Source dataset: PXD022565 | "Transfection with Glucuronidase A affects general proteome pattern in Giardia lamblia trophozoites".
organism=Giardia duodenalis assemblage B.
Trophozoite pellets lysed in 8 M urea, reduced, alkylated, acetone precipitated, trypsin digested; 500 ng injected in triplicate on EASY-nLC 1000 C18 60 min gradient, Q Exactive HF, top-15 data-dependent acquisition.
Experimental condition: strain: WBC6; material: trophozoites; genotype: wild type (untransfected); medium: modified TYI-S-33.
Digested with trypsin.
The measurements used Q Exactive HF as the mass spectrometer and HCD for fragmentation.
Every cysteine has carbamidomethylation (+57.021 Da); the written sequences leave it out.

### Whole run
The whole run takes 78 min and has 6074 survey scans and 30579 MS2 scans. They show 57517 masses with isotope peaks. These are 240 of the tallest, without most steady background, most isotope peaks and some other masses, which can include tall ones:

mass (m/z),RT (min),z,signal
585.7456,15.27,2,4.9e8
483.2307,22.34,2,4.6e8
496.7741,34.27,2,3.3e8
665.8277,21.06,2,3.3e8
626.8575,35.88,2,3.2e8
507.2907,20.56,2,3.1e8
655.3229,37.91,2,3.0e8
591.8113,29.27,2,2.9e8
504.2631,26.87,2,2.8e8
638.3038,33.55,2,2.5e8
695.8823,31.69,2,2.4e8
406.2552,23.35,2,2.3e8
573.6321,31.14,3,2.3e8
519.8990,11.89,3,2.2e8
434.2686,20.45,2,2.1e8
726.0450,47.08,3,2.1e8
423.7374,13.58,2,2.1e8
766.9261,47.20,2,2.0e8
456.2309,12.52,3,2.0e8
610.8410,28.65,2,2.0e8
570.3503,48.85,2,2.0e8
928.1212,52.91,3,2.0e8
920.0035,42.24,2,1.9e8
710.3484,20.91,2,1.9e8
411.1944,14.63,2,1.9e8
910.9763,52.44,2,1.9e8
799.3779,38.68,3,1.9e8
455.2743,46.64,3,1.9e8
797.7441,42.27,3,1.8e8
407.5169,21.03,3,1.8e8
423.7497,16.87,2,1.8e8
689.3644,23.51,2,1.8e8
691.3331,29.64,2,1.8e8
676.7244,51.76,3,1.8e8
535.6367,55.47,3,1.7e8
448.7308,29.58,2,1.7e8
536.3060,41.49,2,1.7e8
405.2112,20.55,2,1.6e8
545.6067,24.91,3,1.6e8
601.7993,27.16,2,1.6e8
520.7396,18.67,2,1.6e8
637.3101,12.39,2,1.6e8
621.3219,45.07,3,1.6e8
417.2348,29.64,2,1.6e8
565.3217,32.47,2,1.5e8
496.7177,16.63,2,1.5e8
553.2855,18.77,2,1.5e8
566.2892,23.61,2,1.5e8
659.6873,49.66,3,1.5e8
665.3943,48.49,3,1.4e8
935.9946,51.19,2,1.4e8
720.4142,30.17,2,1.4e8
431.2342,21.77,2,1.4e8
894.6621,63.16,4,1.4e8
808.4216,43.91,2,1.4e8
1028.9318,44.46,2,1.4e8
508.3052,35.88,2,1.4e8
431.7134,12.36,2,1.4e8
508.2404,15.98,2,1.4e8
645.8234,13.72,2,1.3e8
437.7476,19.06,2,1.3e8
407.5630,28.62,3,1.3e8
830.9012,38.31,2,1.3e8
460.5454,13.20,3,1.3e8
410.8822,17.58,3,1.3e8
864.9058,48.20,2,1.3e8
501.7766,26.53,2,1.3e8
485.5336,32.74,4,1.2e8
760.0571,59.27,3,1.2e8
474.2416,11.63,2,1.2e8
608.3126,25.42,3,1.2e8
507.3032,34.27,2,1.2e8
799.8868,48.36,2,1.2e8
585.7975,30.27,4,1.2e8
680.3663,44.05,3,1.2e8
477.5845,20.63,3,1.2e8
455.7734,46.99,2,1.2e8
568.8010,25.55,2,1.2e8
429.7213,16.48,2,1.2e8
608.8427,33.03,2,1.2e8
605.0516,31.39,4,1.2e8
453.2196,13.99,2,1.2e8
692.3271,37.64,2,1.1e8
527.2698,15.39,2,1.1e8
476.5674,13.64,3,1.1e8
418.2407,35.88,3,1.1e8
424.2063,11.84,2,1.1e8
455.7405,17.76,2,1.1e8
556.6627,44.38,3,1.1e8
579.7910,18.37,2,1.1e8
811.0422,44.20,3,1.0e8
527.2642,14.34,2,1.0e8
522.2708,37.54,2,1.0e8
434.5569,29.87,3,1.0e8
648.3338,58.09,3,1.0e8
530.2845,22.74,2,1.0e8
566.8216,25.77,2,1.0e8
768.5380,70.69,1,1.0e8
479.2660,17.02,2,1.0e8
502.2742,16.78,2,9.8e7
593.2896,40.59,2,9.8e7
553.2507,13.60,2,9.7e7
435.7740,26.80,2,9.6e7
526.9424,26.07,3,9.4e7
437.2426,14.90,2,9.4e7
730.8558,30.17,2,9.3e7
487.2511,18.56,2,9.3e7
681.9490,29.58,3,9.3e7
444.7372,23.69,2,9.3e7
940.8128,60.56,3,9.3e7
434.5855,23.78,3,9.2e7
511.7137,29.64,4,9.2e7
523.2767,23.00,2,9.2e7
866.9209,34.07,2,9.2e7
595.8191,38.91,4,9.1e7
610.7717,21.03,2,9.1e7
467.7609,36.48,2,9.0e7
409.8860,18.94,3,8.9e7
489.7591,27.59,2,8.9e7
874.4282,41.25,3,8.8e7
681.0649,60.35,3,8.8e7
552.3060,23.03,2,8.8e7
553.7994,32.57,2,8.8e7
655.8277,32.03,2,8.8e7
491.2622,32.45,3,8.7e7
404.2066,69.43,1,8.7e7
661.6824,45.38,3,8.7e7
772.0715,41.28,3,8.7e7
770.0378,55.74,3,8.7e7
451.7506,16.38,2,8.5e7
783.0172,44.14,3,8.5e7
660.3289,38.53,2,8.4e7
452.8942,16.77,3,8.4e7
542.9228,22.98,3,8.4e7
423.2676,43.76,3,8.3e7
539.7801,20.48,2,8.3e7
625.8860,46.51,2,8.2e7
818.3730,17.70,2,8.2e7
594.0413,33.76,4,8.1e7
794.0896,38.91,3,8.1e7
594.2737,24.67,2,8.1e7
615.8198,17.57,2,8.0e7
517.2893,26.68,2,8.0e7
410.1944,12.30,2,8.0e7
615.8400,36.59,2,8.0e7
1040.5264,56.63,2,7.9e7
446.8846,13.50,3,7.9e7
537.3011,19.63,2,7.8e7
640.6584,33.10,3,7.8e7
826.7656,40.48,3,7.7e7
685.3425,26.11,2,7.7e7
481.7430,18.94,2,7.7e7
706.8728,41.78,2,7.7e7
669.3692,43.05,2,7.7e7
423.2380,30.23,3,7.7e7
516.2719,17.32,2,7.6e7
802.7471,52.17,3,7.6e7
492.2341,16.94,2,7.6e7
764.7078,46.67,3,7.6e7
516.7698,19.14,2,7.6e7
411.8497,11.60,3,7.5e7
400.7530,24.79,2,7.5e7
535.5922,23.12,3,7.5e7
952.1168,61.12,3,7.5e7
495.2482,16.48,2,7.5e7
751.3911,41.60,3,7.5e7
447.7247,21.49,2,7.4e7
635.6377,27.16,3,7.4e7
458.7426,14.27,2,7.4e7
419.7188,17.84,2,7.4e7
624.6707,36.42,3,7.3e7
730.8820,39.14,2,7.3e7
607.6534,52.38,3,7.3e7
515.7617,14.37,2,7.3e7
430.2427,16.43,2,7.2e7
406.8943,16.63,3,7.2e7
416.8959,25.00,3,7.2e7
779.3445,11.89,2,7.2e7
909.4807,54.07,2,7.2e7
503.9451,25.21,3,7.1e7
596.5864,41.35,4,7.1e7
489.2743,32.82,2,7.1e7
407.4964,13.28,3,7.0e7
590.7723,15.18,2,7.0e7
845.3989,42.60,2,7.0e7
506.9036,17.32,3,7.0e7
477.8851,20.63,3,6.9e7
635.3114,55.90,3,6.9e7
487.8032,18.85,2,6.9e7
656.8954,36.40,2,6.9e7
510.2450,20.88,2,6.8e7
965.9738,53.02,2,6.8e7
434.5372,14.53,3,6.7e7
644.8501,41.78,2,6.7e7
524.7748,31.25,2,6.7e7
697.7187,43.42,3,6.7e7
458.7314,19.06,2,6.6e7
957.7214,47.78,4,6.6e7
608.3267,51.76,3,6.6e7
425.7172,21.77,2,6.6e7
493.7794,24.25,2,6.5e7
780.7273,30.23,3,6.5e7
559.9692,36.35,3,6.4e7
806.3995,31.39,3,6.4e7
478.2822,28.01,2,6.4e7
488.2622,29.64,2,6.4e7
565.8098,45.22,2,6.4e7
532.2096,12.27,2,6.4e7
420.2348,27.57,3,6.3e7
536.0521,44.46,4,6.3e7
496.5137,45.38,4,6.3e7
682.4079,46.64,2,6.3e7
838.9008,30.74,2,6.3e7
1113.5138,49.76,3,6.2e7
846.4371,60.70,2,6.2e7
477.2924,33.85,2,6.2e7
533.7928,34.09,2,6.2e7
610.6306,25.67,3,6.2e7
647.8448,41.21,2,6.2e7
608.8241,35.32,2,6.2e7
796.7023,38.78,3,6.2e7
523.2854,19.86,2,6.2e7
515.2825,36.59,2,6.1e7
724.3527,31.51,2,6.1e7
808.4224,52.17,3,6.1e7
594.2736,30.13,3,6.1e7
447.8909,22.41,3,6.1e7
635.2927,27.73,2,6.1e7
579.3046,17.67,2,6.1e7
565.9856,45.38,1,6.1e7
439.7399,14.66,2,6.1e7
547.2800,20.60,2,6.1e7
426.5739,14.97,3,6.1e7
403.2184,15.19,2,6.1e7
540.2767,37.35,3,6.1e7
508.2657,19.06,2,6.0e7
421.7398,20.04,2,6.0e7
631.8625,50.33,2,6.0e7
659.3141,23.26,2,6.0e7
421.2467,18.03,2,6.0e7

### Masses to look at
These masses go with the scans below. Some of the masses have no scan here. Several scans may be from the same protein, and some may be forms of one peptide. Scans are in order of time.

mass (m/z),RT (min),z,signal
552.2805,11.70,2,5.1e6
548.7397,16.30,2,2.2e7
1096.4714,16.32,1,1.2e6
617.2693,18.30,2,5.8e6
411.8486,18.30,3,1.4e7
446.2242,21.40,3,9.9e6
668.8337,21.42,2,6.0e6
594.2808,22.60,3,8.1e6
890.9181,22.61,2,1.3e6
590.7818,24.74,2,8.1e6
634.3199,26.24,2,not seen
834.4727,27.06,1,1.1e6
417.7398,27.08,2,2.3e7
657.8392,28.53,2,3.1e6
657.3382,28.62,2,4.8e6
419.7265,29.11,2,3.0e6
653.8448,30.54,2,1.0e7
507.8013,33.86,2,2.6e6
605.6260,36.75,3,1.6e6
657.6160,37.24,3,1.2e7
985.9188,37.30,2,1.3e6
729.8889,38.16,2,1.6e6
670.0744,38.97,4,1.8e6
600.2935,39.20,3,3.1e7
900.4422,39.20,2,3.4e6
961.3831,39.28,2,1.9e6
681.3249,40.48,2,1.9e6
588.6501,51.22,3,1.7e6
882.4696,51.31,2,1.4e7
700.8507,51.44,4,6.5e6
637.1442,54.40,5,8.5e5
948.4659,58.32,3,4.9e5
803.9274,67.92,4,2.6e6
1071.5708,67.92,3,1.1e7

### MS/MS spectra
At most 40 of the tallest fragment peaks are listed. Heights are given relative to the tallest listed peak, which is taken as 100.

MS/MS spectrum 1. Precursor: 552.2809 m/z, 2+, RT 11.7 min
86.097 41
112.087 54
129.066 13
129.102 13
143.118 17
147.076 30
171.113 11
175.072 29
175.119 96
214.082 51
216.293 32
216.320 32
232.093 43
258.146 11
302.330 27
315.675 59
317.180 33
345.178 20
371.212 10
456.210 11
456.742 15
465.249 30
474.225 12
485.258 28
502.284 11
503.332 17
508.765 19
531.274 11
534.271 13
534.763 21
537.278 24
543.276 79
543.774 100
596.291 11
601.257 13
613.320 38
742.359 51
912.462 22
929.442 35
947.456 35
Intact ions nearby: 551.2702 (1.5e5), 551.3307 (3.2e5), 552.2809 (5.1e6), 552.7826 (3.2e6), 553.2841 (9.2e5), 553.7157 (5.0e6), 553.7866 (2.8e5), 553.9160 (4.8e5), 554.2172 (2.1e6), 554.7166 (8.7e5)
Assignments: precursor-H2O++ 13C at 543.77 | y1 at 175.12 | precursor-H2O++ at 543.28 | y5++ at 315.68 | imm R-NH3 at 112.09 | y6-NH3 at 742.36 | b3-H2O at 214.08 | b3 at 232.09 | imm L/I at 86.10 | y5-NH3 at 613.32 | b9 at 929.44 | a4 at 317.18 | a2 at 147.08 | y8++ at 465.25 | b2 at 175.07 | y4-NH3 at 485.26 | y8-NH3 at 912.46 | b4 at 345.18 | y9++ at 508.77 | int GL-CO at 143.12 | y4 at 502.28 | b5-H2O at 456.21 | int SGL at 258.15 | int GL at 171.11 | y3-NH3 at 371.21
Candidate: SSGLEQNGRR
Confidence: near certain, 99%
Alternatives: none close
Source protein: ATP-dependent carboxylate-amine ligase/ ATP-grasp domain protein (QR46_2920, A0A132NSM3)

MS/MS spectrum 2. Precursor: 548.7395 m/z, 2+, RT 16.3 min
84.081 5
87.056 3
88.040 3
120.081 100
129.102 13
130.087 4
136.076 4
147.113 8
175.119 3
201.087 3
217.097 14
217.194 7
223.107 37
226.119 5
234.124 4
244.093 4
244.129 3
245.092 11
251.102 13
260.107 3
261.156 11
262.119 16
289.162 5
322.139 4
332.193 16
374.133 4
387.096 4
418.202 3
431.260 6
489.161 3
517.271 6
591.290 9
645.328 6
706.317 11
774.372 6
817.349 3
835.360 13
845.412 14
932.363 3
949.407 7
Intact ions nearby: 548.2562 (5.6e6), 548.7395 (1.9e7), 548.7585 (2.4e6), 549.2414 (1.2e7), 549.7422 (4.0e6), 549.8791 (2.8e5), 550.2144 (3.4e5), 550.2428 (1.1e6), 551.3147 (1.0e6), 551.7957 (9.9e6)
Assignments: imm F at 120.08 | b2 at 262.12 | y3 at 332.19 | y7 at 835.36 | y1-H2O at 129.10 | y2 at 261.16 | y6 at 706.32 | b2-NH3 at 245.09 | y5 at 591.29 | y1 at 147.11 | y8 at 949.41 | y4 at 431.26 | imm K-NH3 at 84.08 | a2 at 234.12 | y1-NH3 at 130.09 | b3-NH3 at 374.13 | int NE at 244.09 | y2-NH3 at 244.13 | imm N at 87.06 | b4-NH3 at 489.16 | imm D at 88.04 | int CV at 260.11 | y7-H2O at 817.35 | b8-H2O at 932.36
Candidate: FNEDCVANK
Confidence: near certain, 99%
Alternatives: none close
Source protein: ATP-dependent carboxylate-amine ligase/ ATP-grasp domain protein (QR46_2920, A0A132NSM3)

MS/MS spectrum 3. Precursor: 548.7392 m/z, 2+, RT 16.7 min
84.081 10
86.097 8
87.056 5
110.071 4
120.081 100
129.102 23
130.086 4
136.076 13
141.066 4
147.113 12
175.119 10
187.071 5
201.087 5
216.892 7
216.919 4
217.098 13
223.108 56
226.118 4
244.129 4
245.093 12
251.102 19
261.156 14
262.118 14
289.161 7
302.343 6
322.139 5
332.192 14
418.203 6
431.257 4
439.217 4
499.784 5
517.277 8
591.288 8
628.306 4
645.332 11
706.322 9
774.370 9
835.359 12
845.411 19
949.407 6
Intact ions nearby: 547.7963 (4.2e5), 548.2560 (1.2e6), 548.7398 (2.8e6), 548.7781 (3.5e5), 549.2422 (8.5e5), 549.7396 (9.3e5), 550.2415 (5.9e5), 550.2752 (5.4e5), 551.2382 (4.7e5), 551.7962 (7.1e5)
The same precursor as scan 2 and at about the same time. Shared peaks include that scan's y1, y2, y3, y4, y5, y6, y7 and y8.
Assignments: imm F at 120.08 | y1-H2O at 129.10 | y3 at 332.19 | b2 at 262.12 | y2 at 261.16 | y7 at 835.36 | y1 at 147.11 | b2-NH3 at 245.09 | imm K-NH3 at 84.08 | y6 at 706.32 | y5 at 591.29 | y8 at 949.41 | imm N at 87.06 | y1-NH3 at 130.09 | y4 at 431.26 | y2-NH3 at 244.13
Candidate: FNEDCVANK
Confidence: near certain, 99%
Alternatives: none close
Source protein: ATP-dependent carboxylate-amine ligase/ ATP-grasp domain protein (QR46_2920, A0A132NSM3)
Likely interfering peptide: SYAEQVENR, 2+, precursor 548.26. Ions: y1 at 175.12 | b2 at 251.10 | y2 at 289.16 | b3 at 322.14 | y3 at 418.20 | y5 at 645.33 | y6 at 774.37 | y7 at 845.41

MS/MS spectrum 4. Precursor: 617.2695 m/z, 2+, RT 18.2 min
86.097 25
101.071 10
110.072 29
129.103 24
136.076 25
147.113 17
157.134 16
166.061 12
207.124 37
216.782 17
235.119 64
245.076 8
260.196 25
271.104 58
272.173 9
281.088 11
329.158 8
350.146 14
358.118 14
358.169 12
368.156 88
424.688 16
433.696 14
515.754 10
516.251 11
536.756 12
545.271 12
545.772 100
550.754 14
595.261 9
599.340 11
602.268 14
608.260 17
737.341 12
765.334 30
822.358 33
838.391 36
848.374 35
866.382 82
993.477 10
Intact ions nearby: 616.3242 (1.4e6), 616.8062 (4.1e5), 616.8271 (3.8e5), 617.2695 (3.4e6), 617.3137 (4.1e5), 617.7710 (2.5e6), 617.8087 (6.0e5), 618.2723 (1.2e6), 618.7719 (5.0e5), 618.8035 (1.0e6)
Assignments: y3 at 368.16 | b7 at 866.38 | int PH at 235.12 | y2 at 271.10 | int PH-CO at 207.12 | a7 at 838.39 | b7-H2O at 848.37 | b6 at 765.33 | imm H at 110.07 | imm Y at 136.08 | imm L/I at 86.10 | precursor-H2O++ at 608.26 | b7-H2O++ at 424.69 | b5 at 602.27 | y3-H2O at 350.15 | b9++ at 550.75 | b7++ at 433.70 | a6 at 737.34 | b3 at 329.16
Candidate: GRDCLYTPHD
Confidence: near certain, 99%
Alternatives: none close
Source protein: ATP-dependent carboxylate-amine ligase/ ATP-grasp domain protein (QR46_2920, A0A132NSM3)

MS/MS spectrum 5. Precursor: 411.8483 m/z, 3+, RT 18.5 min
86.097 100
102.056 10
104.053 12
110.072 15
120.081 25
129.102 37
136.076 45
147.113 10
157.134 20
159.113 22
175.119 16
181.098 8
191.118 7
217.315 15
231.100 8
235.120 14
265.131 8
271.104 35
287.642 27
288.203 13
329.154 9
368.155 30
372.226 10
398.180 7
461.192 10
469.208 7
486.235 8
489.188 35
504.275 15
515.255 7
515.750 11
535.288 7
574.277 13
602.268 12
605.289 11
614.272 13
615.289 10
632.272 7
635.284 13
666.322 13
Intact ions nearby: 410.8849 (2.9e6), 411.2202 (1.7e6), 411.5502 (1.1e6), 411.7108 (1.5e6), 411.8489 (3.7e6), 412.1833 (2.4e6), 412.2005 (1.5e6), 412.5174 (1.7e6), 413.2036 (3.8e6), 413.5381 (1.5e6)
Same neutral mass as scan 4, in a different charge state and at about the same time. Shared peaks include scan 4's b3, b5, y2 and y3.
Assignments: imm L/I at 86.10 | imm Y at 136.08 | b4 at 489.19 | y2 at 271.10 | y3 at 368.16 | imm H at 110.07 | int PH at 235.12 | a5 at 574.28 | b5 at 602.27 | a4 at 461.19 | b3 at 329.15 | y4 at 469.21 | y5 at 632.27
Candidate: GRDCLYTPHD
Confidence: near certain, 99%
Alternatives: none close
Source protein: ATP-dependent carboxylate-amine ligase/ ATP-grasp domain protein (QR46_2920, A0A132NSM3)

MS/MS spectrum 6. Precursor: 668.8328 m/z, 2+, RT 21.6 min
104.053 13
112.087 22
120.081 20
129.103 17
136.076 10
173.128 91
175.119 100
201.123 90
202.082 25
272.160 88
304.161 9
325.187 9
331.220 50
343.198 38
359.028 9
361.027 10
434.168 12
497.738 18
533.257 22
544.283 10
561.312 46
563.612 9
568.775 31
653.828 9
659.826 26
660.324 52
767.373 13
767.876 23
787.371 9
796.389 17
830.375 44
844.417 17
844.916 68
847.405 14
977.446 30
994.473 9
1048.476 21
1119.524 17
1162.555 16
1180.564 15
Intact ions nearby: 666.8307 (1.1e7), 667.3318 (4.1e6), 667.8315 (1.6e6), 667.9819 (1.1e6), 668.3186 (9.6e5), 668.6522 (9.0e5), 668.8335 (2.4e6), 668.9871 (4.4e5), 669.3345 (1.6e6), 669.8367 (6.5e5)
Assignments: y1 at 175.12 | a2 at 173.13 | b2 at 201.12 | b3 at 272.16 | precursor-NH3++ at 660.32 | y2 at 331.22 | y4 at 561.31 | y7-NH3 at 830.38 | b4 at 343.20 | y10++ at 568.78 | y8-NH3 at 977.45 | precursor-H2O++ at 659.83 | imm R-NH3 at 112.09 | y9++ at 533.26 | y9-NH3 at 1048.48 | imm F at 120.08 | y8++ at 497.74 | y10-NH3 at 1119.52 | b11 at 1162.56 | y7 at 847.41 | int FGND at 434.17 | y4-NH3 at 544.28 | y8 at 994.47 | b4-H2O at 325.19
Candidate: SLAAFGNDTERR
Confidence: near certain, 99%
Alternatives: none close
Source protein: ATP-dependent carboxylate-amine ligase/ ATP-grasp domain protein (QR46_2920, A0A132NSM3)

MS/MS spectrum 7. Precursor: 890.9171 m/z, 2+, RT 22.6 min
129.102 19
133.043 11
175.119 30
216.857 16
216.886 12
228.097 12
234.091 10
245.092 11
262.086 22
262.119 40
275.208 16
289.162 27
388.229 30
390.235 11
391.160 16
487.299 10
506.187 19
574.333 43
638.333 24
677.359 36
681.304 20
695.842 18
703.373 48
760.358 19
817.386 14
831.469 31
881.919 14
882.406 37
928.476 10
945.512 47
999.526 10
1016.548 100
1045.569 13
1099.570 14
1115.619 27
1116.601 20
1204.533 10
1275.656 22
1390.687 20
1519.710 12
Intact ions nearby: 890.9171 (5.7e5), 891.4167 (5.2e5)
Against scan 2, this peptide measures about 684.36 Da heavier. Shared peaks include scan 2's b2. Shifted by that mass: that scan's y1 to 831.47 (y7 here), y2 to 945.51 (y8 here), y3 to 1016.55 (y9 here), y4 to 1115.62 (y10 here), y5 to 1275.66 (y11 here).
Assignments: y9 at 1016.55 | y6 at 703.37 | y8 at 945.51 | y5 at 574.33 | b2 at 262.12 | precursor-NH3++ at 882.41 | y7 at 831.47 | y3 at 388.23 | y1 at 175.12 | y2 at 289.16 | y10 at 1115.62 | y11++ at 638.33 | y11 at 1275.66 | y12 at 1390.69 | y13++ at 760.36 | b4 at 506.19 | y12++ at 695.84 | b3 at 391.16 | precursor-H2O++ at 881.92 | y14++ at 817.39 | y13 at 1519.71 | b2-NH3 at 245.09 | imm C(cam) at 133.04 | y9-NH3 at 999.53 | y8-NH3 at 928.48 | y4 at 487.30
Candidate: FNEDCVANKESVVNR
Confidence: near certain, 99%
Alternatives: none close
Source protein: ATP-dependent carboxylate-amine ligase/ ATP-grasp domain protein (QR46_2920, A0A132NSM3)

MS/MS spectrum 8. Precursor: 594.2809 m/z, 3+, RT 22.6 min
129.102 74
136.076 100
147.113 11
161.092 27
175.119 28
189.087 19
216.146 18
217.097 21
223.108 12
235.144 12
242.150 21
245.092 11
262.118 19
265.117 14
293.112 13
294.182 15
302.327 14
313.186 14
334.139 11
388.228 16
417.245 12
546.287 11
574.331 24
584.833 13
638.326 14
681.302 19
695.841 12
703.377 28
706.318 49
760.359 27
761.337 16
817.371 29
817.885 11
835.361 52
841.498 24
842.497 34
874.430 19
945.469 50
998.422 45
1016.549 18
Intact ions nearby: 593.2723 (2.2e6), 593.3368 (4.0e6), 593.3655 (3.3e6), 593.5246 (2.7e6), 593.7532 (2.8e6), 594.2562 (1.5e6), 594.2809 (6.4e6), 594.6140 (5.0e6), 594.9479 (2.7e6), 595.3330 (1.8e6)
Same neutral mass as scan 7, at another charge and at about the same time. Shared peaks include that scan's y3, y5, y6, y9, y11++, y12++, y13++ and y14++.
Assignments: y14++ at 817.37 | y1 at 175.12 | y6 at 703.38 | y13++ at 760.36 | y5 at 574.33 | b2 at 262.12 | y9 at 1016.55 | y3 at 388.23 | y11++ at 638.33 | int VVN at 313.19 | y12++ at 695.84 | b2-NH3 at 245.09
Candidate: FNEDCVANKESVVNR
Confidence: near certain, 99%
Alternatives: none close
Source protein: ATP-dependent carboxylate-amine ligase/ ATP-grasp domain protein (QR46_2920, A0A132NSM3)
Likely interfering peptide: TSYECELER, 2+, precursor 593.76. Ions: b2 at 189.09 | y3 at 417.25 | y4 at 546.29 | y5 at 706.32 | y6 at 835.36 | y7 at 998.42

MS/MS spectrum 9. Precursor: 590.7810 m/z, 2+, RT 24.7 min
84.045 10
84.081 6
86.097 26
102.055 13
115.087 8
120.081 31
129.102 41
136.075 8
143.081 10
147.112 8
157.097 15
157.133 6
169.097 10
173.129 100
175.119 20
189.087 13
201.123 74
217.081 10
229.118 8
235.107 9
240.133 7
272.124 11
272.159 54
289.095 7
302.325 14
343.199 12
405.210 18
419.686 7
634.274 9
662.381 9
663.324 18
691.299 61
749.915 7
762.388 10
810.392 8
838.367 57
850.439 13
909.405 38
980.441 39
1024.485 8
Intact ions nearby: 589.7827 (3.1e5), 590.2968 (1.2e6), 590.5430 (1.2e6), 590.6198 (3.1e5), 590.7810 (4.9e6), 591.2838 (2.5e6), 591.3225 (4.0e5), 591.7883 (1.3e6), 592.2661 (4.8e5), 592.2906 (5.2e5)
Relative to scan 6, the neutral mass is about 156.10 Da lighter. The peaks in common include scan 6's b2, b3, b4 and y1. Shifted by that mass, divided by the ion's charge: scan 6's y4 to 405.21 (y3 here), y7 to 691.30 (y6 here), y8 to 838.37 (y7 here), y8++ to 419.69 (y7++ here).
Assignments: a2 at 173.13 | b2 at 201.12 | y6 at 691.30 | y7 at 838.37 | b3 at 272.16 | y9 at 980.44 | y8 at 909.41 | imm F at 120.08 | imm L/I at 86.10 | y1 at 175.12 | y3 at 405.21 | int DT-CO at 189.09 | imm E at 102.06 | b4 at 343.20 | imm E-H2O at 84.05 | int AA at 143.08 | int DT at 217.08 | y5 at 634.27 | int AA-CO at 115.09 | y7++ at 419.69
Candidate: SLAAFGNDTER
Confidence: near certain, 99%
Alternatives: none close
Source protein: ATP-dependent carboxylate-amine ligase/ ATP-grasp domain protein (QR46_2920, A0A132NSM3)

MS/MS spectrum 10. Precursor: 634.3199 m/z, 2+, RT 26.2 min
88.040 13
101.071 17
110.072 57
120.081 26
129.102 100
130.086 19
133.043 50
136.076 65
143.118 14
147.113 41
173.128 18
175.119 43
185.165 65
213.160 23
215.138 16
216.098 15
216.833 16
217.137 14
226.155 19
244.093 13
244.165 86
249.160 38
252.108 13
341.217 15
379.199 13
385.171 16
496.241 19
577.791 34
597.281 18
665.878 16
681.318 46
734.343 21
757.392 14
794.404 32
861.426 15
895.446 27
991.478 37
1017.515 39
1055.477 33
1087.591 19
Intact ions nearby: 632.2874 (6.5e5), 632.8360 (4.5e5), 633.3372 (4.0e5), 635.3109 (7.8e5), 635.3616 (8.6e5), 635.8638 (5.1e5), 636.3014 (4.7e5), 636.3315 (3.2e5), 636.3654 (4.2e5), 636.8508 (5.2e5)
Assignments: y1-H2O at 129.10 | imm Y at 136.08 | a2 at 185.17 | imm C(cam) at 133.04 | y7 at 681.32 | y1 at 147.11 | y10 at 1055.48 | y8 at 794.40 | y9 at 895.45 | b2 at 213.16 | y1-NH3 at 130.09 | int GGE at 244.09
Candidate: VICTLGGEYGAK
Confidence: very likely, 90%
Alternatives: none close
Source protein: ATP-dependent carboxylate-amine ligase/ ATP-grasp domain protein (QR46_2920, A0A132NSM3)

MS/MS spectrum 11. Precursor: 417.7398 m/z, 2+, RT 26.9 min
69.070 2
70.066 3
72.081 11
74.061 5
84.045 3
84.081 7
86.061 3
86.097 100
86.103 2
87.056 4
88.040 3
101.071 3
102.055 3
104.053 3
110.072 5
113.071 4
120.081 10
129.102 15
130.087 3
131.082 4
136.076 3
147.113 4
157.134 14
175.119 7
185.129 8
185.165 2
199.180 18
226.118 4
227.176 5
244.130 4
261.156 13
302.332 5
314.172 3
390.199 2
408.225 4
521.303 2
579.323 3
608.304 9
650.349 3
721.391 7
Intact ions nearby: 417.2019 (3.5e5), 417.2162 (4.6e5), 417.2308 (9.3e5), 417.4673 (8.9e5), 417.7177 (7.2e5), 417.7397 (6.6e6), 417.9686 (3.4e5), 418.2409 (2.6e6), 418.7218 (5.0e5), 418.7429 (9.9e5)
Assignments: imm L/I at 86.10 | y1-H2O at 129.10 | a2 at 157.13 | y2 at 261.16 | imm F at 120.08 | b2 at 185.13 | y6 at 721.39 | imm K-NH3 at 84.08 | y1 at 147.11 | imm N at 87.06 | y3 at 408.23 | y2-NH3 at 244.13 | y5 at 650.35 | imm E at 102.06 | b3 at 314.17 | imm E-H2O at 84.05 | y1-NH3 at 130.09 | y4 at 521.30
Candidate: IAELFNK
Confidence: very likely, 95%
Alternatives: none close
Source protein: ATP-dependent carboxylate-amine ligase/ ATP-grasp domain protein (QR46_2920, A0A132NSM3)

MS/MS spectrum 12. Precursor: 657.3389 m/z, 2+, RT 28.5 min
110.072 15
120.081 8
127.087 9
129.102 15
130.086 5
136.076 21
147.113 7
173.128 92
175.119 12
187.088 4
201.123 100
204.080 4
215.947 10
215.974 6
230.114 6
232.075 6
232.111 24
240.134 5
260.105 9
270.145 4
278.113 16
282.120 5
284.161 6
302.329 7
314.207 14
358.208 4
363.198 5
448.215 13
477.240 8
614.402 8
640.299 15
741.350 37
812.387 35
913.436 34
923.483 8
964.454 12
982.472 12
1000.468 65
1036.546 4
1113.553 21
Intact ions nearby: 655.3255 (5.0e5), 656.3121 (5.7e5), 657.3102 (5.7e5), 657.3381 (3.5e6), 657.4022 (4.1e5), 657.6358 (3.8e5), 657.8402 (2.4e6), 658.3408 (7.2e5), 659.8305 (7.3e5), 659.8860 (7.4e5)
Assignments: b2 at 201.12 | a2 at 173.13 | y9 at 1000.47 | y6 at 741.35 | y7 at 812.39 | y8 at 913.44 | y10 at 1113.55 | imm Y at 136.08 | int YN at 278.11 | y5 at 640.30 | b3 at 314.21 | y8-H2O++ at 448.22 | y1 at 175.12 | y4 at 477.24 | y3 at 363.20
Candidate: SLLSTATYNSTR
Confidence: near certain, 99%
Alternatives: none close

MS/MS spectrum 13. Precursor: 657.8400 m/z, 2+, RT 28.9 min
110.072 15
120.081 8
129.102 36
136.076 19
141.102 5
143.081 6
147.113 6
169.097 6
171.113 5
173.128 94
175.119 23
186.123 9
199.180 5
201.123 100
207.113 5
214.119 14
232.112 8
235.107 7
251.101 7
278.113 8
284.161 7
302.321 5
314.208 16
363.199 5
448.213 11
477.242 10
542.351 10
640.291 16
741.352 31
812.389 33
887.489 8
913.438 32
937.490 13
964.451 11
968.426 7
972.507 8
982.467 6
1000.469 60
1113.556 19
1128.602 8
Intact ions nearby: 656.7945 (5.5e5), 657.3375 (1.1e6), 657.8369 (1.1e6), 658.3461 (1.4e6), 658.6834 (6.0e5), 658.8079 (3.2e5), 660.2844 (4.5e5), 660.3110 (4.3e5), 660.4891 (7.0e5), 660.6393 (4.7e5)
Assignments: b2 at 201.12 | a2 at 173.13 | y9 at 1000.47 | y7 at 812.39 | y8 at 913.44 | y6 at 741.35 | y1 at 175.12 | imm Y at 136.08 | y10 at 1113.56 | b3 at 314.21 | y8-H2O++ at 448.21 | y4 at 477.24 | int YN at 278.11 | y9-H2O at 982.47 | y3 at 363.20
Candidate: SLLSTATYNSTR selected as M+1
Confidence: near certain, 99%
Alternatives: none close

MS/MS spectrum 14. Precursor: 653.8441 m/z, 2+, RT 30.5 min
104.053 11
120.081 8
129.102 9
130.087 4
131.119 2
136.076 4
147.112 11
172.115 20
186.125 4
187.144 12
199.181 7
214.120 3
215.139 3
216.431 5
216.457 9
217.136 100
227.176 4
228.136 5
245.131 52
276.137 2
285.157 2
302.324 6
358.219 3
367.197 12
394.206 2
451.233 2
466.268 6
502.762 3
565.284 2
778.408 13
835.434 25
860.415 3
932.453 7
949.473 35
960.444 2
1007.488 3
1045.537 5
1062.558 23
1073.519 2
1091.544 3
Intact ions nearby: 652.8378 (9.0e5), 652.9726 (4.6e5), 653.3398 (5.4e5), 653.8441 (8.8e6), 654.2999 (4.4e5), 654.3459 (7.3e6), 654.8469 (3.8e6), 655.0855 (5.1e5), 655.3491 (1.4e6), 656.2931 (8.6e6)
Assignments: a2 at 217.14 | b2 at 245.13 | y9 at 949.47 | y8 at 835.43 | y10 at 1062.56 | y7 at 778.41 | y3 at 367.20 | y1 at 147.11 | imm M at 104.05 | y1-H2O at 129.10 | y9-NH3 at 932.45 | int II-CO at 199.18 | y4 at 466.27 | int IN at 228.14 | y10-NH3 at 1045.54 | imm Y at 136.08 | int II at 227.18 | y1-NH3 at 130.09 | b3 at 358.22 | int ING at 285.16
Candidate: MIINGPNTVGYK
Confidence: near certain, 99%
Alternatives: none close
Source protein: ATP-dependent carboxylate-amine ligase/ ATP-grasp domain protein (QR46_2920, A0A132NSM3)

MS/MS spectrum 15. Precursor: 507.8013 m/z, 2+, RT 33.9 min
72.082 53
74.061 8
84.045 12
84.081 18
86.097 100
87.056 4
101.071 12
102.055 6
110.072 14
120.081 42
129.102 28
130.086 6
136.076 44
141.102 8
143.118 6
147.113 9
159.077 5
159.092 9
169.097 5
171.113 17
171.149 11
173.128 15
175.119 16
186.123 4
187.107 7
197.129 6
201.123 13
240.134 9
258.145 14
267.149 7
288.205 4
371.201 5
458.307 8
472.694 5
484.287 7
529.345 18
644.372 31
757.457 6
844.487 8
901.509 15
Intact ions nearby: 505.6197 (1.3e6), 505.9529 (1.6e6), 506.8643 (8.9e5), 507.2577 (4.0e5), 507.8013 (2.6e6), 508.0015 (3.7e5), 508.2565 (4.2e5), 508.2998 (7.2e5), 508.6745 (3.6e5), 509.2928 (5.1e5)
Assignments: imm L/I at 86.10 | imm V at 72.08 | y6 at 644.37 | y5 at 529.35 | b2 at 171.11 | y1 at 175.12 | y9 at 901.51 | int SL-CO at 173.13 | b3 at 258.15 | int SL at 201.12 | b3-H2O at 240.13 | y4 at 458.31 | y8 at 844.49 | y7 at 757.46 | a2 at 143.12 | y2 at 288.21
Candidate: LGSLDAAVLR
Confidence: near certain, 99%
Alternatives: none close
Source protein: ATP-dependent carboxylate-amine ligase/ ATP-grasp domain protein (QR46_2920, A0A132NSM3)

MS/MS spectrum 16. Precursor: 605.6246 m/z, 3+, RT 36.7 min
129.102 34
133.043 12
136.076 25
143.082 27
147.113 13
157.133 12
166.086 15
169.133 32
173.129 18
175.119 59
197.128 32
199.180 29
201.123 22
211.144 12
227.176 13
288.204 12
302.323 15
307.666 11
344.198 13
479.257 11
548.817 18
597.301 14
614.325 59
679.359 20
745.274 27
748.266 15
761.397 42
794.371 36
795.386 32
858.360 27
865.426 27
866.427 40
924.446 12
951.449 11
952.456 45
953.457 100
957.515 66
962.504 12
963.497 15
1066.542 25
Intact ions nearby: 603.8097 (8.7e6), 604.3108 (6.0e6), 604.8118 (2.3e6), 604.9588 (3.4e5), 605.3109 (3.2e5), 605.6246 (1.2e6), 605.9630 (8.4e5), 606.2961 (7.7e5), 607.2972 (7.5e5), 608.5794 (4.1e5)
Assignments: y8 at 957.52 | y5 at 614.33 | y1 at 175.12 | y6 at 761.40 | b7 at 745.27 | b8 at 858.36 | y5-NH3 at 597.30 | int PVF at 344.20 | imm C(cam) at 133.04 | y5++ at 307.67 | y8++ at 479.26
Candidate: AHM[Oxidation]TACGLPVFPQVDR
Confidence: very likely, 90%
Alternatives: none close
Source protein: ATP-dependent carboxylate-amine ligase/ ATP-grasp domain protein (QR46_2920, A0A132NSM3)

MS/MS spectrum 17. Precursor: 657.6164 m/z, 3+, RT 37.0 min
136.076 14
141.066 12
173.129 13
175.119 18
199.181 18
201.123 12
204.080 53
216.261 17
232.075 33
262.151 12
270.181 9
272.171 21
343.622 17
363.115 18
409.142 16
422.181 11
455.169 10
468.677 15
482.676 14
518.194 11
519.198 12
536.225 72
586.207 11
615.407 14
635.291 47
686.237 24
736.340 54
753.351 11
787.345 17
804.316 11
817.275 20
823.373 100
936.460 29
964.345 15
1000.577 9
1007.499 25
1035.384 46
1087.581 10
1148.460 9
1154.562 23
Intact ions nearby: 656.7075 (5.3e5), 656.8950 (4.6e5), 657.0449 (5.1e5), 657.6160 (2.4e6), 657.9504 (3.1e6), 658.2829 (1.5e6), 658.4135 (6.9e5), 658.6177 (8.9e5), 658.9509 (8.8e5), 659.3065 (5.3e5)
Assignments: y7 at 823.37 | y4 at 536.23 | y6 at 736.34 | a2 at 204.08 | y5 at 635.29 | b9 at 1035.38 | b2 at 232.08 | y8 at 936.46 | y9 at 1007.50 | b6 at 686.24 | y10 at 1154.56 | b7 at 817.28 | y1 at 175.12 | b3 at 363.12 | b6++ at 343.62 | b7++ at 409.14 | b8 at 964.35 | b8++ at 482.68 | int LS-CO at 173.13 | y2 at 262.15 | int LS at 201.12 | y4-NH3 at 519.20 | y3 at 422.18 | b9++ at 518.19 | int MADH at 455.17 | b10 at 1148.46
Candidate: CAMADHMFALSTVNCSR
Confidence: near certain, 99%
Alternatives: none close
Source protein: ATP-dependent carboxylate-amine ligase/ ATP-grasp domain protein (QR46_2920, A0A132NSM3)

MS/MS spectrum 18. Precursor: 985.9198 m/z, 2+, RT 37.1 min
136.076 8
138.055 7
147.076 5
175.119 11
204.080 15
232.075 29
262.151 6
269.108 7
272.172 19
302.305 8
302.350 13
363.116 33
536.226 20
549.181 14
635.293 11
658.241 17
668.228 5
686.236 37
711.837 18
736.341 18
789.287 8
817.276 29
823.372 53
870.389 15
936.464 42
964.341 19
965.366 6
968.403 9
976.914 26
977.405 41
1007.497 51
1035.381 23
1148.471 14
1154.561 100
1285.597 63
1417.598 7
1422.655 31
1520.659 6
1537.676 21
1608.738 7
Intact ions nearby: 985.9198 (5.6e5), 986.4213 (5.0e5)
Same neutral mass as scan 17, at another charge and at about the same time. Shared peaks include that scan's y2, y4, y5, y6, y7, y8, y9 and y10.
Assignments: y10 at 1154.56 | y11 at 1285.60 | y7 at 823.37 | y9 at 1007.50 | y8 at 936.46 | precursor-NH3++ at 977.41 | b6 at 686.24 | b3 at 363.12 | y12 at 1422.66 | b7 at 817.28 | b2 at 232.08 | precursor-H2O++ at 976.91 | b9 at 1035.38 | y13 at 1537.68 | y4 at 536.23 | b8 at 964.34 | y12++ at 711.84 | y6 at 736.34 | a6 at 658.24 | a2 at 204.08 | y15++ at 870.39 | b10 at 1148.47 | b5 at 549.18 | y1 at 175.12 | y5 at 635.29 | a7 at 789.29 | b13-H2O at 1417.60 | int HM at 269.11 | y14 at 1608.74 | y2 at 262.15 | y13-NH3 at 1520.66 | b6-H2O at 668.23
Candidate: CAMADHMFALSTVNCSR
Confidence: near certain, 99%
Alternatives: none close
Source protein: ATP-dependent carboxylate-amine ligase/ ATP-grasp domain protein (QR46_2920, A0A132NSM3)

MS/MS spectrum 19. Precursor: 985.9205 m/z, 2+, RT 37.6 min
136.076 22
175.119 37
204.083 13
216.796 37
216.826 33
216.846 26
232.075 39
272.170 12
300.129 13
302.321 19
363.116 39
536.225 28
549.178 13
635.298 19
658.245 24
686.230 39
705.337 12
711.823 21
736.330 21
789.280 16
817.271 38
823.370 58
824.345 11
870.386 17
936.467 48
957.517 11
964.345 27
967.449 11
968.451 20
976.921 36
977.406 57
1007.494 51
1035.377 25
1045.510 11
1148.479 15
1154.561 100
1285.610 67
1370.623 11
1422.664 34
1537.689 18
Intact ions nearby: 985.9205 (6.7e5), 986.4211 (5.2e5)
Same neutral mass as scan 17, in a different charge state. Recurring here: that scan's y1, y4, y5, y6, y7, y8, y9 and y10.
Assignments: y10 at 1154.56 | y11 at 1285.61 | y7 at 823.37 | precursor-NH3++ at 977.41 | y9 at 1007.49 | y8 at 936.47 | b2 at 232.08 | b6 at 686.23 | b3 at 363.12 | b7 at 817.27 | y1 at 175.12 | precursor-H2O++ at 976.92 | y12 at 1422.66 | y4 at 536.23 | b8 at 964.35 | b9 at 1035.38 | a6 at 658.25 | y12++ at 711.82 | y6 at 736.33 | y5 at 635.30 | y13 at 1537.69 | y15++ at 870.39 | a7 at 789.28 | b10 at 1148.48 | b5 at 549.18 | a2 at 204.08
Candidate: CAMADHMFALSTVNCSR
Confidence: near certain, 99%
Alternatives: none close
Source protein: ATP-dependent carboxylate-amine ligase/ ATP-grasp domain protein (QR46_2920, A0A132NSM3)

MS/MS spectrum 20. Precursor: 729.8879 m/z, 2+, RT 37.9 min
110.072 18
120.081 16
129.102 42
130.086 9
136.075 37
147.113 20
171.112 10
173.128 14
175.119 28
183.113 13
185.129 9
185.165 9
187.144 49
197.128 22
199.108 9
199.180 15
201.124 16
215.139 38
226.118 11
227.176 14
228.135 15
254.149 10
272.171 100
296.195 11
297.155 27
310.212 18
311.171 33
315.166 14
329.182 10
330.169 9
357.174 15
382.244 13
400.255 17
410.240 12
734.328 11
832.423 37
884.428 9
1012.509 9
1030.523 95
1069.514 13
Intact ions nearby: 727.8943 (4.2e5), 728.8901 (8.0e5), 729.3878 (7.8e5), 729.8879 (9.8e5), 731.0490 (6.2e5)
Assignments: y9 at 1030.52 | y1-H2O at 129.10 | y7 at 832.42 | b4-H2O at 297.16 | y1 at 147.11 | b3 at 228.14 | b4 at 315.17 | b5-H2O at 410.24 | y1-NH3 at 130.09 | y9-H2O at 1012.51
Candidate: AGVSLPTPSECLVK selected as M+1
Confidence: very likely, 90%
Alternatives: none close

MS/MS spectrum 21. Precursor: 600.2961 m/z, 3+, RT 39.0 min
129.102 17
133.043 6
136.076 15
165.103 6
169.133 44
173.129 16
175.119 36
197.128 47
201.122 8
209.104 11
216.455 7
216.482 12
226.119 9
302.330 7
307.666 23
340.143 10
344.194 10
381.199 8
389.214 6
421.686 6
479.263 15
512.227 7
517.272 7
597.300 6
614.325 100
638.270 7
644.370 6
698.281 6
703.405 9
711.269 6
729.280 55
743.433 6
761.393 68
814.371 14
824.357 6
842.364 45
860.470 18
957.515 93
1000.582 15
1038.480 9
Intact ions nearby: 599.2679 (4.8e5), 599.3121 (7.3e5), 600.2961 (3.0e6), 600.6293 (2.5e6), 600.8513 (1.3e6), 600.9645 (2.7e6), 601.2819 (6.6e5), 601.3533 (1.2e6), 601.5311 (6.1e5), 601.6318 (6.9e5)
Compared with scan 16, the neutral mass is about 15.99 Da lighter. Recurring here: that scan's y1, y5, y5++, y6, y8 and y8++. Shifted by that mass: that scan's b7 to 729.28, b8 to 842.36.
Assignments: y5 at 614.33 | y8 at 957.52 | y6 at 761.39 | b7 at 729.28 | int PV at 197.13 | b8 at 842.36 | int PV-CO at 169.13 | y1 at 175.12 | y5++ at 307.67 | y7 at 860.47 | y8++ at 479.26 | a8 at 814.37 | b2 at 209.10 | b3 at 340.14 | int PVF at 344.19 | int PQ at 226.12 | b10 at 1038.48 | y6++ at 381.20 | y4 at 517.27 | b5 at 512.23 | imm C(cam) at 133.04 | b7-H2O at 711.27 | y3 at 389.21 | b8++ at 421.69 | y5-NH3 at 597.30 | b8-H2O at 824.36
Candidate: AHMTACGLPVFPQVDR
Confidence: near certain, 99%
Alternatives: none close
Source protein: ATP-dependent carboxylate-amine ligase/ ATP-grasp domain protein (QR46_2920, A0A132NSM3)

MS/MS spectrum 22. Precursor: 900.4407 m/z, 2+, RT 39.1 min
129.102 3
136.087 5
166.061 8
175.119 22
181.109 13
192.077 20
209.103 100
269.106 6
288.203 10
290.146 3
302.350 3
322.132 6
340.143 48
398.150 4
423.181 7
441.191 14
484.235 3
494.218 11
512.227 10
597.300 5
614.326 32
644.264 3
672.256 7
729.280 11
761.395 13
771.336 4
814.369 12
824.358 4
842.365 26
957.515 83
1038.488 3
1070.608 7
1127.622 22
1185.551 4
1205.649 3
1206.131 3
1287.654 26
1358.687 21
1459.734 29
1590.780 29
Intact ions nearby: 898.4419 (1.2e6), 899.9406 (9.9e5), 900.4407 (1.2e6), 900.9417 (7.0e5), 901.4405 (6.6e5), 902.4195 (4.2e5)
Assignments: b2 at 209.10 | y8 at 957.52 | b3 at 340.14 | y5 at 614.33 | y13 at 1459.73 | y14 at 1590.78 | y11 at 1287.65 | b8 at 842.37 | y1 at 175.12 | y10 at 1127.62 | y12 at 1358.69 | b4 at 441.19 | y6 at 761.40 | a2 at 181.11 | a8 at 814.37 | b5-H2O at 494.22 | b7 at 729.28 | b5 at 512.23 | b4-H2O at 423.18 | y9 at 1070.61 | b6 at 672.26 | b3-H2O at 322.13 | int HM at 269.11 | y5-NH3 at 597.30 | b11 at 1185.55 | b8-H2O at 824.36 | y2 at 290.15 | b10 at 1038.49 | a5 at 484.24 | a6 at 644.26
Candidate: AHMTACGLPVFPQVDR selected as M+1
Confidence: near certain, 99%
Alternatives: none close
Source protein: ATP-dependent carboxylate-amine ligase/ ATP-grasp domain protein (QR46_2920, A0A132NSM3)

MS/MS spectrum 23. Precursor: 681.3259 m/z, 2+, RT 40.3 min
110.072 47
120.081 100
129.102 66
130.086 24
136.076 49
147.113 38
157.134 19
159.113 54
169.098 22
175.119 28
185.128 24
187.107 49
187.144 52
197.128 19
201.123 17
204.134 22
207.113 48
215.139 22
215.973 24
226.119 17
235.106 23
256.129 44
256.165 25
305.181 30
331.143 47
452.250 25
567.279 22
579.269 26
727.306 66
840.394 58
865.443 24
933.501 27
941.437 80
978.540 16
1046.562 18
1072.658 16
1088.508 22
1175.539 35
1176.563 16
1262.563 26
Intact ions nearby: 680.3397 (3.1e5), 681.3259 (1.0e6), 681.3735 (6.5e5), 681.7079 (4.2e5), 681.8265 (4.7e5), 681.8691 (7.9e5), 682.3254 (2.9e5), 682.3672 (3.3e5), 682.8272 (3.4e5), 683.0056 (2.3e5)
Assignments: imm F at 120.08 | y8 at 941.44 | y1-H2O at 129.10 | y6 at 727.31 | y7 at 840.39 | a2 at 159.11 | int TL-CO at 187.14 | b2 at 187.11 | int SF-CO at 207.11 | b3-H2O at 256.13 | y1 at 147.11 | y10 at 1175.54 | y3 at 305.18 | y10-H2O++ at 579.27 | y11 at 1262.56 | y4 at 452.25 | y1-NH3 at 130.09 | int SF at 235.11 | b2-H2O at 169.10 | int TL at 215.14 | y5 at 567.28 | y9 at 1088.51 | y2 at 204.13 | int TL-H2O at 197.13
Candidate: VSSFTLCDFTGK
Confidence: near certain, 99%
Alternatives: none close

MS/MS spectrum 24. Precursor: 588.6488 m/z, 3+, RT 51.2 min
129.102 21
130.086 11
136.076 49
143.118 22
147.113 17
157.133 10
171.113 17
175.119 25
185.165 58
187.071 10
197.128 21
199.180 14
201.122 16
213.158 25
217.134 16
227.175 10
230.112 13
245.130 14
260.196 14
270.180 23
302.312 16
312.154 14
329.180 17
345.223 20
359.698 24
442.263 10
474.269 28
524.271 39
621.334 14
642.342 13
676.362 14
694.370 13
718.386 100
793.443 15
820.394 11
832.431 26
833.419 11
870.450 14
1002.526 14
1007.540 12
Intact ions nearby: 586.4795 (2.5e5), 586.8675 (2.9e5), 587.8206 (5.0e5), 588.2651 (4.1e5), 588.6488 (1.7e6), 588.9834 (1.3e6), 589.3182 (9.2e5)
Assignments: y6 at 718.39 | a2 at 185.17 | imm Y at 136.08 | y4 at 474.27 | y7 at 832.43 | b2 at 213.16 | y1 at 175.12 | y6++ at 359.70 | b3 at 270.18 | int IG-CO at 143.12 | y3 at 345.22 | int IG at 171.11 | y5 at 621.33 | y9 at 1002.53 | int EG at 187.07
Candidate: VIGIYSEGLNPFEGIR
Confidence: near certain, 99%
Alternatives: none close
Source protein: ATP-dependent carboxylate-amine ligase/ ATP-grasp domain protein (QR46_2920, A0A132NSM3)

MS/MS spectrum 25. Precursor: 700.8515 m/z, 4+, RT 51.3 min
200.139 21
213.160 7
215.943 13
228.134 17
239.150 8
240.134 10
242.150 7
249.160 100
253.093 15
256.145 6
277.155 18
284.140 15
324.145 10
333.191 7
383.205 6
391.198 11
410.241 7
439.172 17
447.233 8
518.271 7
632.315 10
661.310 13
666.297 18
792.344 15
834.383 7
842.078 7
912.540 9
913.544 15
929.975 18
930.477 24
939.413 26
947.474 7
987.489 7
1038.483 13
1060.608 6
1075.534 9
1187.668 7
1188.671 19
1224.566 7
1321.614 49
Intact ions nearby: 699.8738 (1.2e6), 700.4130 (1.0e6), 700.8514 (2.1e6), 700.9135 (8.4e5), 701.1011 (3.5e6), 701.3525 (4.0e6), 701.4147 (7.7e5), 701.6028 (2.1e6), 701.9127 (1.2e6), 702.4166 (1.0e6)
Assignments: a2 at 249.16 | y11 at 1321.61 | y8 at 939.41 | y16++ 13C at 930.48 | int IN-CO at 200.14 | y16++ at 929.98 | b2 at 277.16 | int IN at 228.13 | int WHD at 439.17 | y7 at 792.34 | int HD at 253.09 | int PW at 284.14 | y11++ at 661.31 | y9 at 1038.48 | b3 at 391.20 | y6 at 632.32 | int WH at 324.15 | y4 at 447.23 | y17++ at 987.49 | y21+++ at 842.08 | y5 at 518.27 | y10 at 1224.57 | int PALQ at 410.24 | y2 at 333.19 | int LQ at 242.15 | int PWV at 383.21 | int PW-CO at 256.15
Candidate: YINIWHDPALQKPWVFCNAGGWK
Confidence: near certain, 99%
Alternatives: none close
Source protein: ATP-dependent carboxylate-amine ligase/ ATP-grasp domain protein (QR46_2920, A0A132NSM3)

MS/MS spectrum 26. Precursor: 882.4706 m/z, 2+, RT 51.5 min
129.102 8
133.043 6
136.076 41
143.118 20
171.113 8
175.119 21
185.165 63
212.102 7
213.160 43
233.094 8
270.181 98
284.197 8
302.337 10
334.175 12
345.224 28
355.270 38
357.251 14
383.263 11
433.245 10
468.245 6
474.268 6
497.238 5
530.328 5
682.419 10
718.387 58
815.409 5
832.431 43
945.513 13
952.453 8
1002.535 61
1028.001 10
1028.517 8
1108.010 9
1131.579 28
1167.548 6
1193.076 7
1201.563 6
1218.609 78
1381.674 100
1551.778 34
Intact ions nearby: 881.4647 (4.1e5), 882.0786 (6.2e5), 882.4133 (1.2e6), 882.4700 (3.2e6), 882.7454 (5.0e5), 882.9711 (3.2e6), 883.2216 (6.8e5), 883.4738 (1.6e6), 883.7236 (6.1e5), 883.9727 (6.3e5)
Same neutral mass as scan 24, at another charge and at about the same time. Shared peaks include scan 24's b2, b3, y1, y3, y4, y6, y7 and y9.
Assignments: y12 at 1381.67 | b3 at 270.18 | y11 at 1218.61 | a2 at 185.17 | y9 at 1002.54 | y6 at 718.39 | b2 at 213.16 | y7 at 832.43 | imm Y at 136.08 | a4 at 355.27 | y14 at 1551.78 | y3 at 345.22 | y10 at 1131.58 | y1 at 175.12 | int IG-CO at 143.12 | y8 at 945.51 | int GIY at 334.18 | b4 at 383.26 | int IGI at 284.20 | int IG at 171.11 | int NP at 212.10 | y4 at 474.27 | y7-NH3 at 815.41
Candidate: VIGIYSEGLNPFEGIR
Confidence: near certain, 99%
Alternatives: none close
Source protein: ATP-dependent carboxylate-amine ligase/ ATP-grasp domain protein (QR46_2920, A0A132NSM3)

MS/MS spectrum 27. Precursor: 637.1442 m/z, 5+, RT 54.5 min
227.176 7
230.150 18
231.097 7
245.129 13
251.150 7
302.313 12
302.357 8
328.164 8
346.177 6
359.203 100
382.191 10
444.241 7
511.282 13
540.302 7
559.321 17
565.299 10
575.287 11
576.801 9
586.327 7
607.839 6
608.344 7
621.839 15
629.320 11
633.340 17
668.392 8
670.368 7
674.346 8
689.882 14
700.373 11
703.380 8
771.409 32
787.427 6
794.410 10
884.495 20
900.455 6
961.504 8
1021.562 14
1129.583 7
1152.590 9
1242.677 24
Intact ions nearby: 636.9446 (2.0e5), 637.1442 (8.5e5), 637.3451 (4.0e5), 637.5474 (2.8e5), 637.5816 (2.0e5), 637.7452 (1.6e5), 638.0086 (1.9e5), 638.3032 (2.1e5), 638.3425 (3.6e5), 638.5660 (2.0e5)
Assignments: y3 at 359.20 | y7 at 771.41 | b11 at 1242.68 | y8 at 884.50 | b2 at 230.15 | y11++ at 633.34 | b11++ at 621.84 | y12++ at 689.88 | y9 at 1021.56 | y2-NH3 at 245.13 | y9++ at 511.28 | b5 at 575.29 | y6 at 700.37 | int IMH at 382.19 | b10++ at 565.30 | y10 at 1152.59 | y10++ at 576.80 | y17-NH3++ at 961.50 | b6 at 703.38 | int PFT-H2O at 328.16 | int PFTNTI at 674.35 | b12++ at 670.37 | int HL at 251.15 | b10 at 1129.58 | y5 at 586.33 | int II at 227.18 | int TE at 231.10 | int PVTEI at 540.30 | b4 at 444.24 | int PFT at 346.18
Candidate: TKVDMKPVTEIPFTNTIIMHLANNIPSR selected as M+1
Confidence: very likely, 95%
Alternatives: none close

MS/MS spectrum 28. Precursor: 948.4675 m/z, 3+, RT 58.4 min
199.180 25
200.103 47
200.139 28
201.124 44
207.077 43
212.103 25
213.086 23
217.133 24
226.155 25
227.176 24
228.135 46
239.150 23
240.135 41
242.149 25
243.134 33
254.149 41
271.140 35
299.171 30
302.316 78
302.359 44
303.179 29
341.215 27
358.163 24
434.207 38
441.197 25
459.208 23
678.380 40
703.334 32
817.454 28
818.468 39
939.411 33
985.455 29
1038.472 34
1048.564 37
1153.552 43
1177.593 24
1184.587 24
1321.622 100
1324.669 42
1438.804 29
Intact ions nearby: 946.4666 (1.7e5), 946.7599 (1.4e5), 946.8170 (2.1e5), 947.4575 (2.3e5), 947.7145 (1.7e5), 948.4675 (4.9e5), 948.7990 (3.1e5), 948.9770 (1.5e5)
Assignments: y11 at 1321.62 | b9 at 1153.55 | b1 at 207.08 | b3 at 434.21 | y9 at 1038.47 | y8 at 939.41 | b7 at 985.46
Candidate: [Carbamyl]-YINIWHDPALQKPWVFCNAGGWK
Confidence: toss-up, 40%
Alternatives: none close
Source protein: ATP-dependent carboxylate-amine ligase/ ATP-grasp domain protein (QR46_2920, A0A132NSM3), if the peptide is right

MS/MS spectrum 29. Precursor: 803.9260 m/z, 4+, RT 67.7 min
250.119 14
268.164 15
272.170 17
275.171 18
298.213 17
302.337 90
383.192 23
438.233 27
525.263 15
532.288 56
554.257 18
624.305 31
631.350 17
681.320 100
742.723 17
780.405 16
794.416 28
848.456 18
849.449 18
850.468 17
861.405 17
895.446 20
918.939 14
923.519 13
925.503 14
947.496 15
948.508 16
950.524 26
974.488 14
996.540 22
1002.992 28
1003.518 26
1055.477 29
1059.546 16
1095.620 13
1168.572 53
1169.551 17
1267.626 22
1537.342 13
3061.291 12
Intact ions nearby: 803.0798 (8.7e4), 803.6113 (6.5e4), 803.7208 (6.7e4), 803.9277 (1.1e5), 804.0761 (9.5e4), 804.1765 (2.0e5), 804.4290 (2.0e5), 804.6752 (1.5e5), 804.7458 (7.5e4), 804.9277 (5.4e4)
Compared with scan 10, this peptide measures about 1945.05 Da heavier. Recurring here: that scan's y7, y8, y9 and y10.
Assignments: y7 at 681.32 | y11 at 1168.57 | y6 at 624.31 | y10 at 1055.48 | y8 at 794.42 | y19++ at 1002.99 | y4 at 438.23 | int PAVD at 383.19 | b11 at 996.54 | y12 at 1267.63 | y9 at 895.45 | y3 at 275.17 | y16++ at 861.41 | b3 at 298.21 | y20++ at 1059.55 | int PAV at 268.16 | int PAVDAA at 525.26 | b10 at 925.50 | y18++ at 974.49 | b12 at 1095.62
Candidate: ALLSSPAVDAAVIGLISETHVICTLGGEYGAK
Confidence: near certain, 99%
Alternatives: none close
Source protein: ATP-dependent carboxylate-amine ligase/ ATP-grasp domain protein (QR46_2920, A0A132NSM3)

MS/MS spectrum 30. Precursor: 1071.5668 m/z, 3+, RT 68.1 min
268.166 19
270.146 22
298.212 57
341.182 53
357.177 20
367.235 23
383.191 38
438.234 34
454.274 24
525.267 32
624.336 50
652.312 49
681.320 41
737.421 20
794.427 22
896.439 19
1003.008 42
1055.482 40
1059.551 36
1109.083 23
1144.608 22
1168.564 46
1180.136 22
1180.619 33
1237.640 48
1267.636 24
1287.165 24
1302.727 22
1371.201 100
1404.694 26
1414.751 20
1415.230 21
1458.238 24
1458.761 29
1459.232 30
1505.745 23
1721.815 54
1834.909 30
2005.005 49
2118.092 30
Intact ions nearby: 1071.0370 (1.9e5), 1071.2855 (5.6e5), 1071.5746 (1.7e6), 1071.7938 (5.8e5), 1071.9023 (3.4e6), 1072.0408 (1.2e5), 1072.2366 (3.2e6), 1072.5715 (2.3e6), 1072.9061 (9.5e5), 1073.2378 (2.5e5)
The same neutral mass as scan 29, in a different charge state and at about the same time. Recurring here: scan 29's b3, y4, y7, y10, y11, y12, y19++ and y20++.
Assignments: y27++ at 1371.20 | b3 at 298.21 | y16 at 1721.82 | y19 at 2005.01 | y24++ at 1237.64 | y11 at 1168.56 | y19++ at 1003.01 | y7 at 681.32 | y10 at 1055.48 | int PAVD at 383.19 | y20++ at 1059.55 | y4 at 438.23 | int PAVDAA at 525.27 | y20 at 2118.09 | y17 at 1834.91 | y13 at 1404.69 | y12 at 1267.64 | y29++ at 1458.24 | y25++ at 1287.17 | b4-H2O at 367.24 | y14 at 1505.75 | y21++ at 1109.08 | y22++ at 1144.61 | int AVDA at 357.18 | int PAV at 268.17
Candidate: ALLSSPAVDAAVIGLISETHVICTLGGEYGAK
Confidence: near certain, 99%
Alternatives: none close
Source protein: ATP-dependent carboxylate-amine ligase/ ATP-grasp domain protein (QR46_2920, A0A132NSM3)

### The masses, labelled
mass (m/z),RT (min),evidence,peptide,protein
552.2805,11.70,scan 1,SSGLEQNGRR,ATP-dependent carboxylate-amine ligase/ ATP-grasp domain protein (A0A132NSM3)
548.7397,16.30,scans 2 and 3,FNEDCVANK,ATP-dependent carboxylate-amine ligase/ ATP-grasp domain protein (A0A132NSM3)
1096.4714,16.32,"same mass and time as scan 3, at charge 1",FNEDCVANK,ATP-dependent carboxylate-amine ligase/ ATP-grasp domain protein (A0A132NSM3)
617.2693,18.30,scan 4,GRDCLYTPHD,ATP-dependent carboxylate-amine ligase/ ATP-grasp domain protein (A0A132NSM3)
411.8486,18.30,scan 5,GRDCLYTPHD,ATP-dependent carboxylate-amine ligase/ ATP-grasp domain protein (A0A132NSM3)
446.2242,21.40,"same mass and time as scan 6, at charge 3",SLAAFGNDTERR,ATP-dependent carboxylate-amine ligase/ ATP-grasp domain protein (A0A132NSM3)
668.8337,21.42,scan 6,SLAAFGNDTERR,ATP-dependent carboxylate-amine ligase/ ATP-grasp domain protein (A0A132NSM3)
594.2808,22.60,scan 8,FNEDCVANKESVVNR,ATP-dependent carboxylate-amine ligase/ ATP-grasp domain protein (A0A132NSM3)
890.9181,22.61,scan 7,FNEDCVANKESVVNR,ATP-dependent carboxylate-amine ligase/ ATP-grasp domain protein (A0A132NSM3)
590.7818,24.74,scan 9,SLAAFGNDTER,ATP-dependent carboxylate-amine ligase/ ATP-grasp domain protein (A0A132NSM3)
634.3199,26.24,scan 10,VICTLGGEYGAK,ATP-dependent carboxylate-amine ligase/ ATP-grasp domain protein (A0A132NSM3)
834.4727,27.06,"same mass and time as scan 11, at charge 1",IAELFNK,ATP-dependent carboxylate-amine ligase/ ATP-grasp domain protein (A0A132NSM3)
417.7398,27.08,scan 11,IAELFNK,ATP-dependent carboxylate-amine ligase/ ATP-grasp domain protein (A0A132NSM3)
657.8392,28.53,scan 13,SLLSTATYNSTR selected as M+1,-
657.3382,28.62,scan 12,SLLSTATYNSTR,-
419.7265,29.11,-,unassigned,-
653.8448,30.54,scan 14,MIINGPNTVGYK,ATP-dependent carboxylate-amine ligase/ ATP-grasp domain protein (A0A132NSM3)
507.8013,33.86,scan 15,LGSLDAAVLR,ATP-dependent carboxylate-amine ligase/ ATP-grasp domain protein (A0A132NSM3)
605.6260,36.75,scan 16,AHM[Oxidation]TACGLPVFPQVDR,ATP-dependent carboxylate-amine ligase/ ATP-grasp domain protein (A0A132NSM3)
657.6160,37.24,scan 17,CAMADHMFALSTVNCSR,ATP-dependent carboxylate-amine ligase/ ATP-grasp domain protein (A0A132NSM3)
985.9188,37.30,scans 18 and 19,CAMADHMFALSTVNCSR,ATP-dependent carboxylate-amine ligase/ ATP-grasp domain protein (A0A132NSM3)
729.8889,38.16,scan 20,AGVSLPTPSECLVK selected as M+1,-
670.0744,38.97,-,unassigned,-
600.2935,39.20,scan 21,AHMTACGLPVFPQVDR,ATP-dependent carboxylate-amine ligase/ ATP-grasp domain protein (A0A132NSM3)
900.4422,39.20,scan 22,AHMTACGLPVFPQVDR selected as M+1,ATP-dependent carboxylate-amine ligase/ ATP-grasp domain protein (A0A132NSM3)
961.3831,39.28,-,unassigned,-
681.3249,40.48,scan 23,VSSFTLCDFTGK,-
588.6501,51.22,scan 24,VIGIYSEGLNPFEGIR,ATP-dependent carboxylate-amine ligase/ ATP-grasp domain protein (A0A132NSM3)
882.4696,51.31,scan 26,VIGIYSEGLNPFEGIR,ATP-dependent carboxylate-amine ligase/ ATP-grasp domain protein (A0A132NSM3)
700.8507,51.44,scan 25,YINIWHDPALQKPWVFCNAGGWK,ATP-dependent carboxylate-amine ligase/ ATP-grasp domain protein (A0A132NSM3)
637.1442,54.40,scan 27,TKVDMKPVTEIPFTNTIIMHLANNIPSR selected as M+1,-
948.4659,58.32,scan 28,[Carbamyl]-YINIWHDPALQKPWVFCNAGGWK (only a guess),"ATP-dependent carboxylate-amine ligase/ ATP-grasp domain protein (A0A132NSM3), if the peptide is right"
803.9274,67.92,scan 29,ALLSSPAVDAAVIGLISETHVICTLGGEYGAK,ATP-dependent carboxylate-amine ligase/ ATP-grasp domain protein (A0A132NSM3)
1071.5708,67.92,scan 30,ALLSSPAVDAAVIGLISETHVICTLGGEYGAK,ATP-dependent carboxylate-amine ligase/ ATP-grasp domain protein (A0A132NSM3)

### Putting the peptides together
- Scans 1, 2, 3, 4, 5, 6, 7, 8, 9, 10, 11, 14, 15, 16, 17, 18, 19, 21, 22, 24, 25, 26, 29 and 30: 15 peptides of ATP-dependent carboxylate-amine ligase/ ATP-grasp domain protein (QR46_2920, A0A132NSM3). These scans cover residues 454-477, 525-534, 608-623, 699-708, 750-766, 781-787, 817-886, 892-907 and 921-930 of its 930 residues. Scan 28 may belong here too.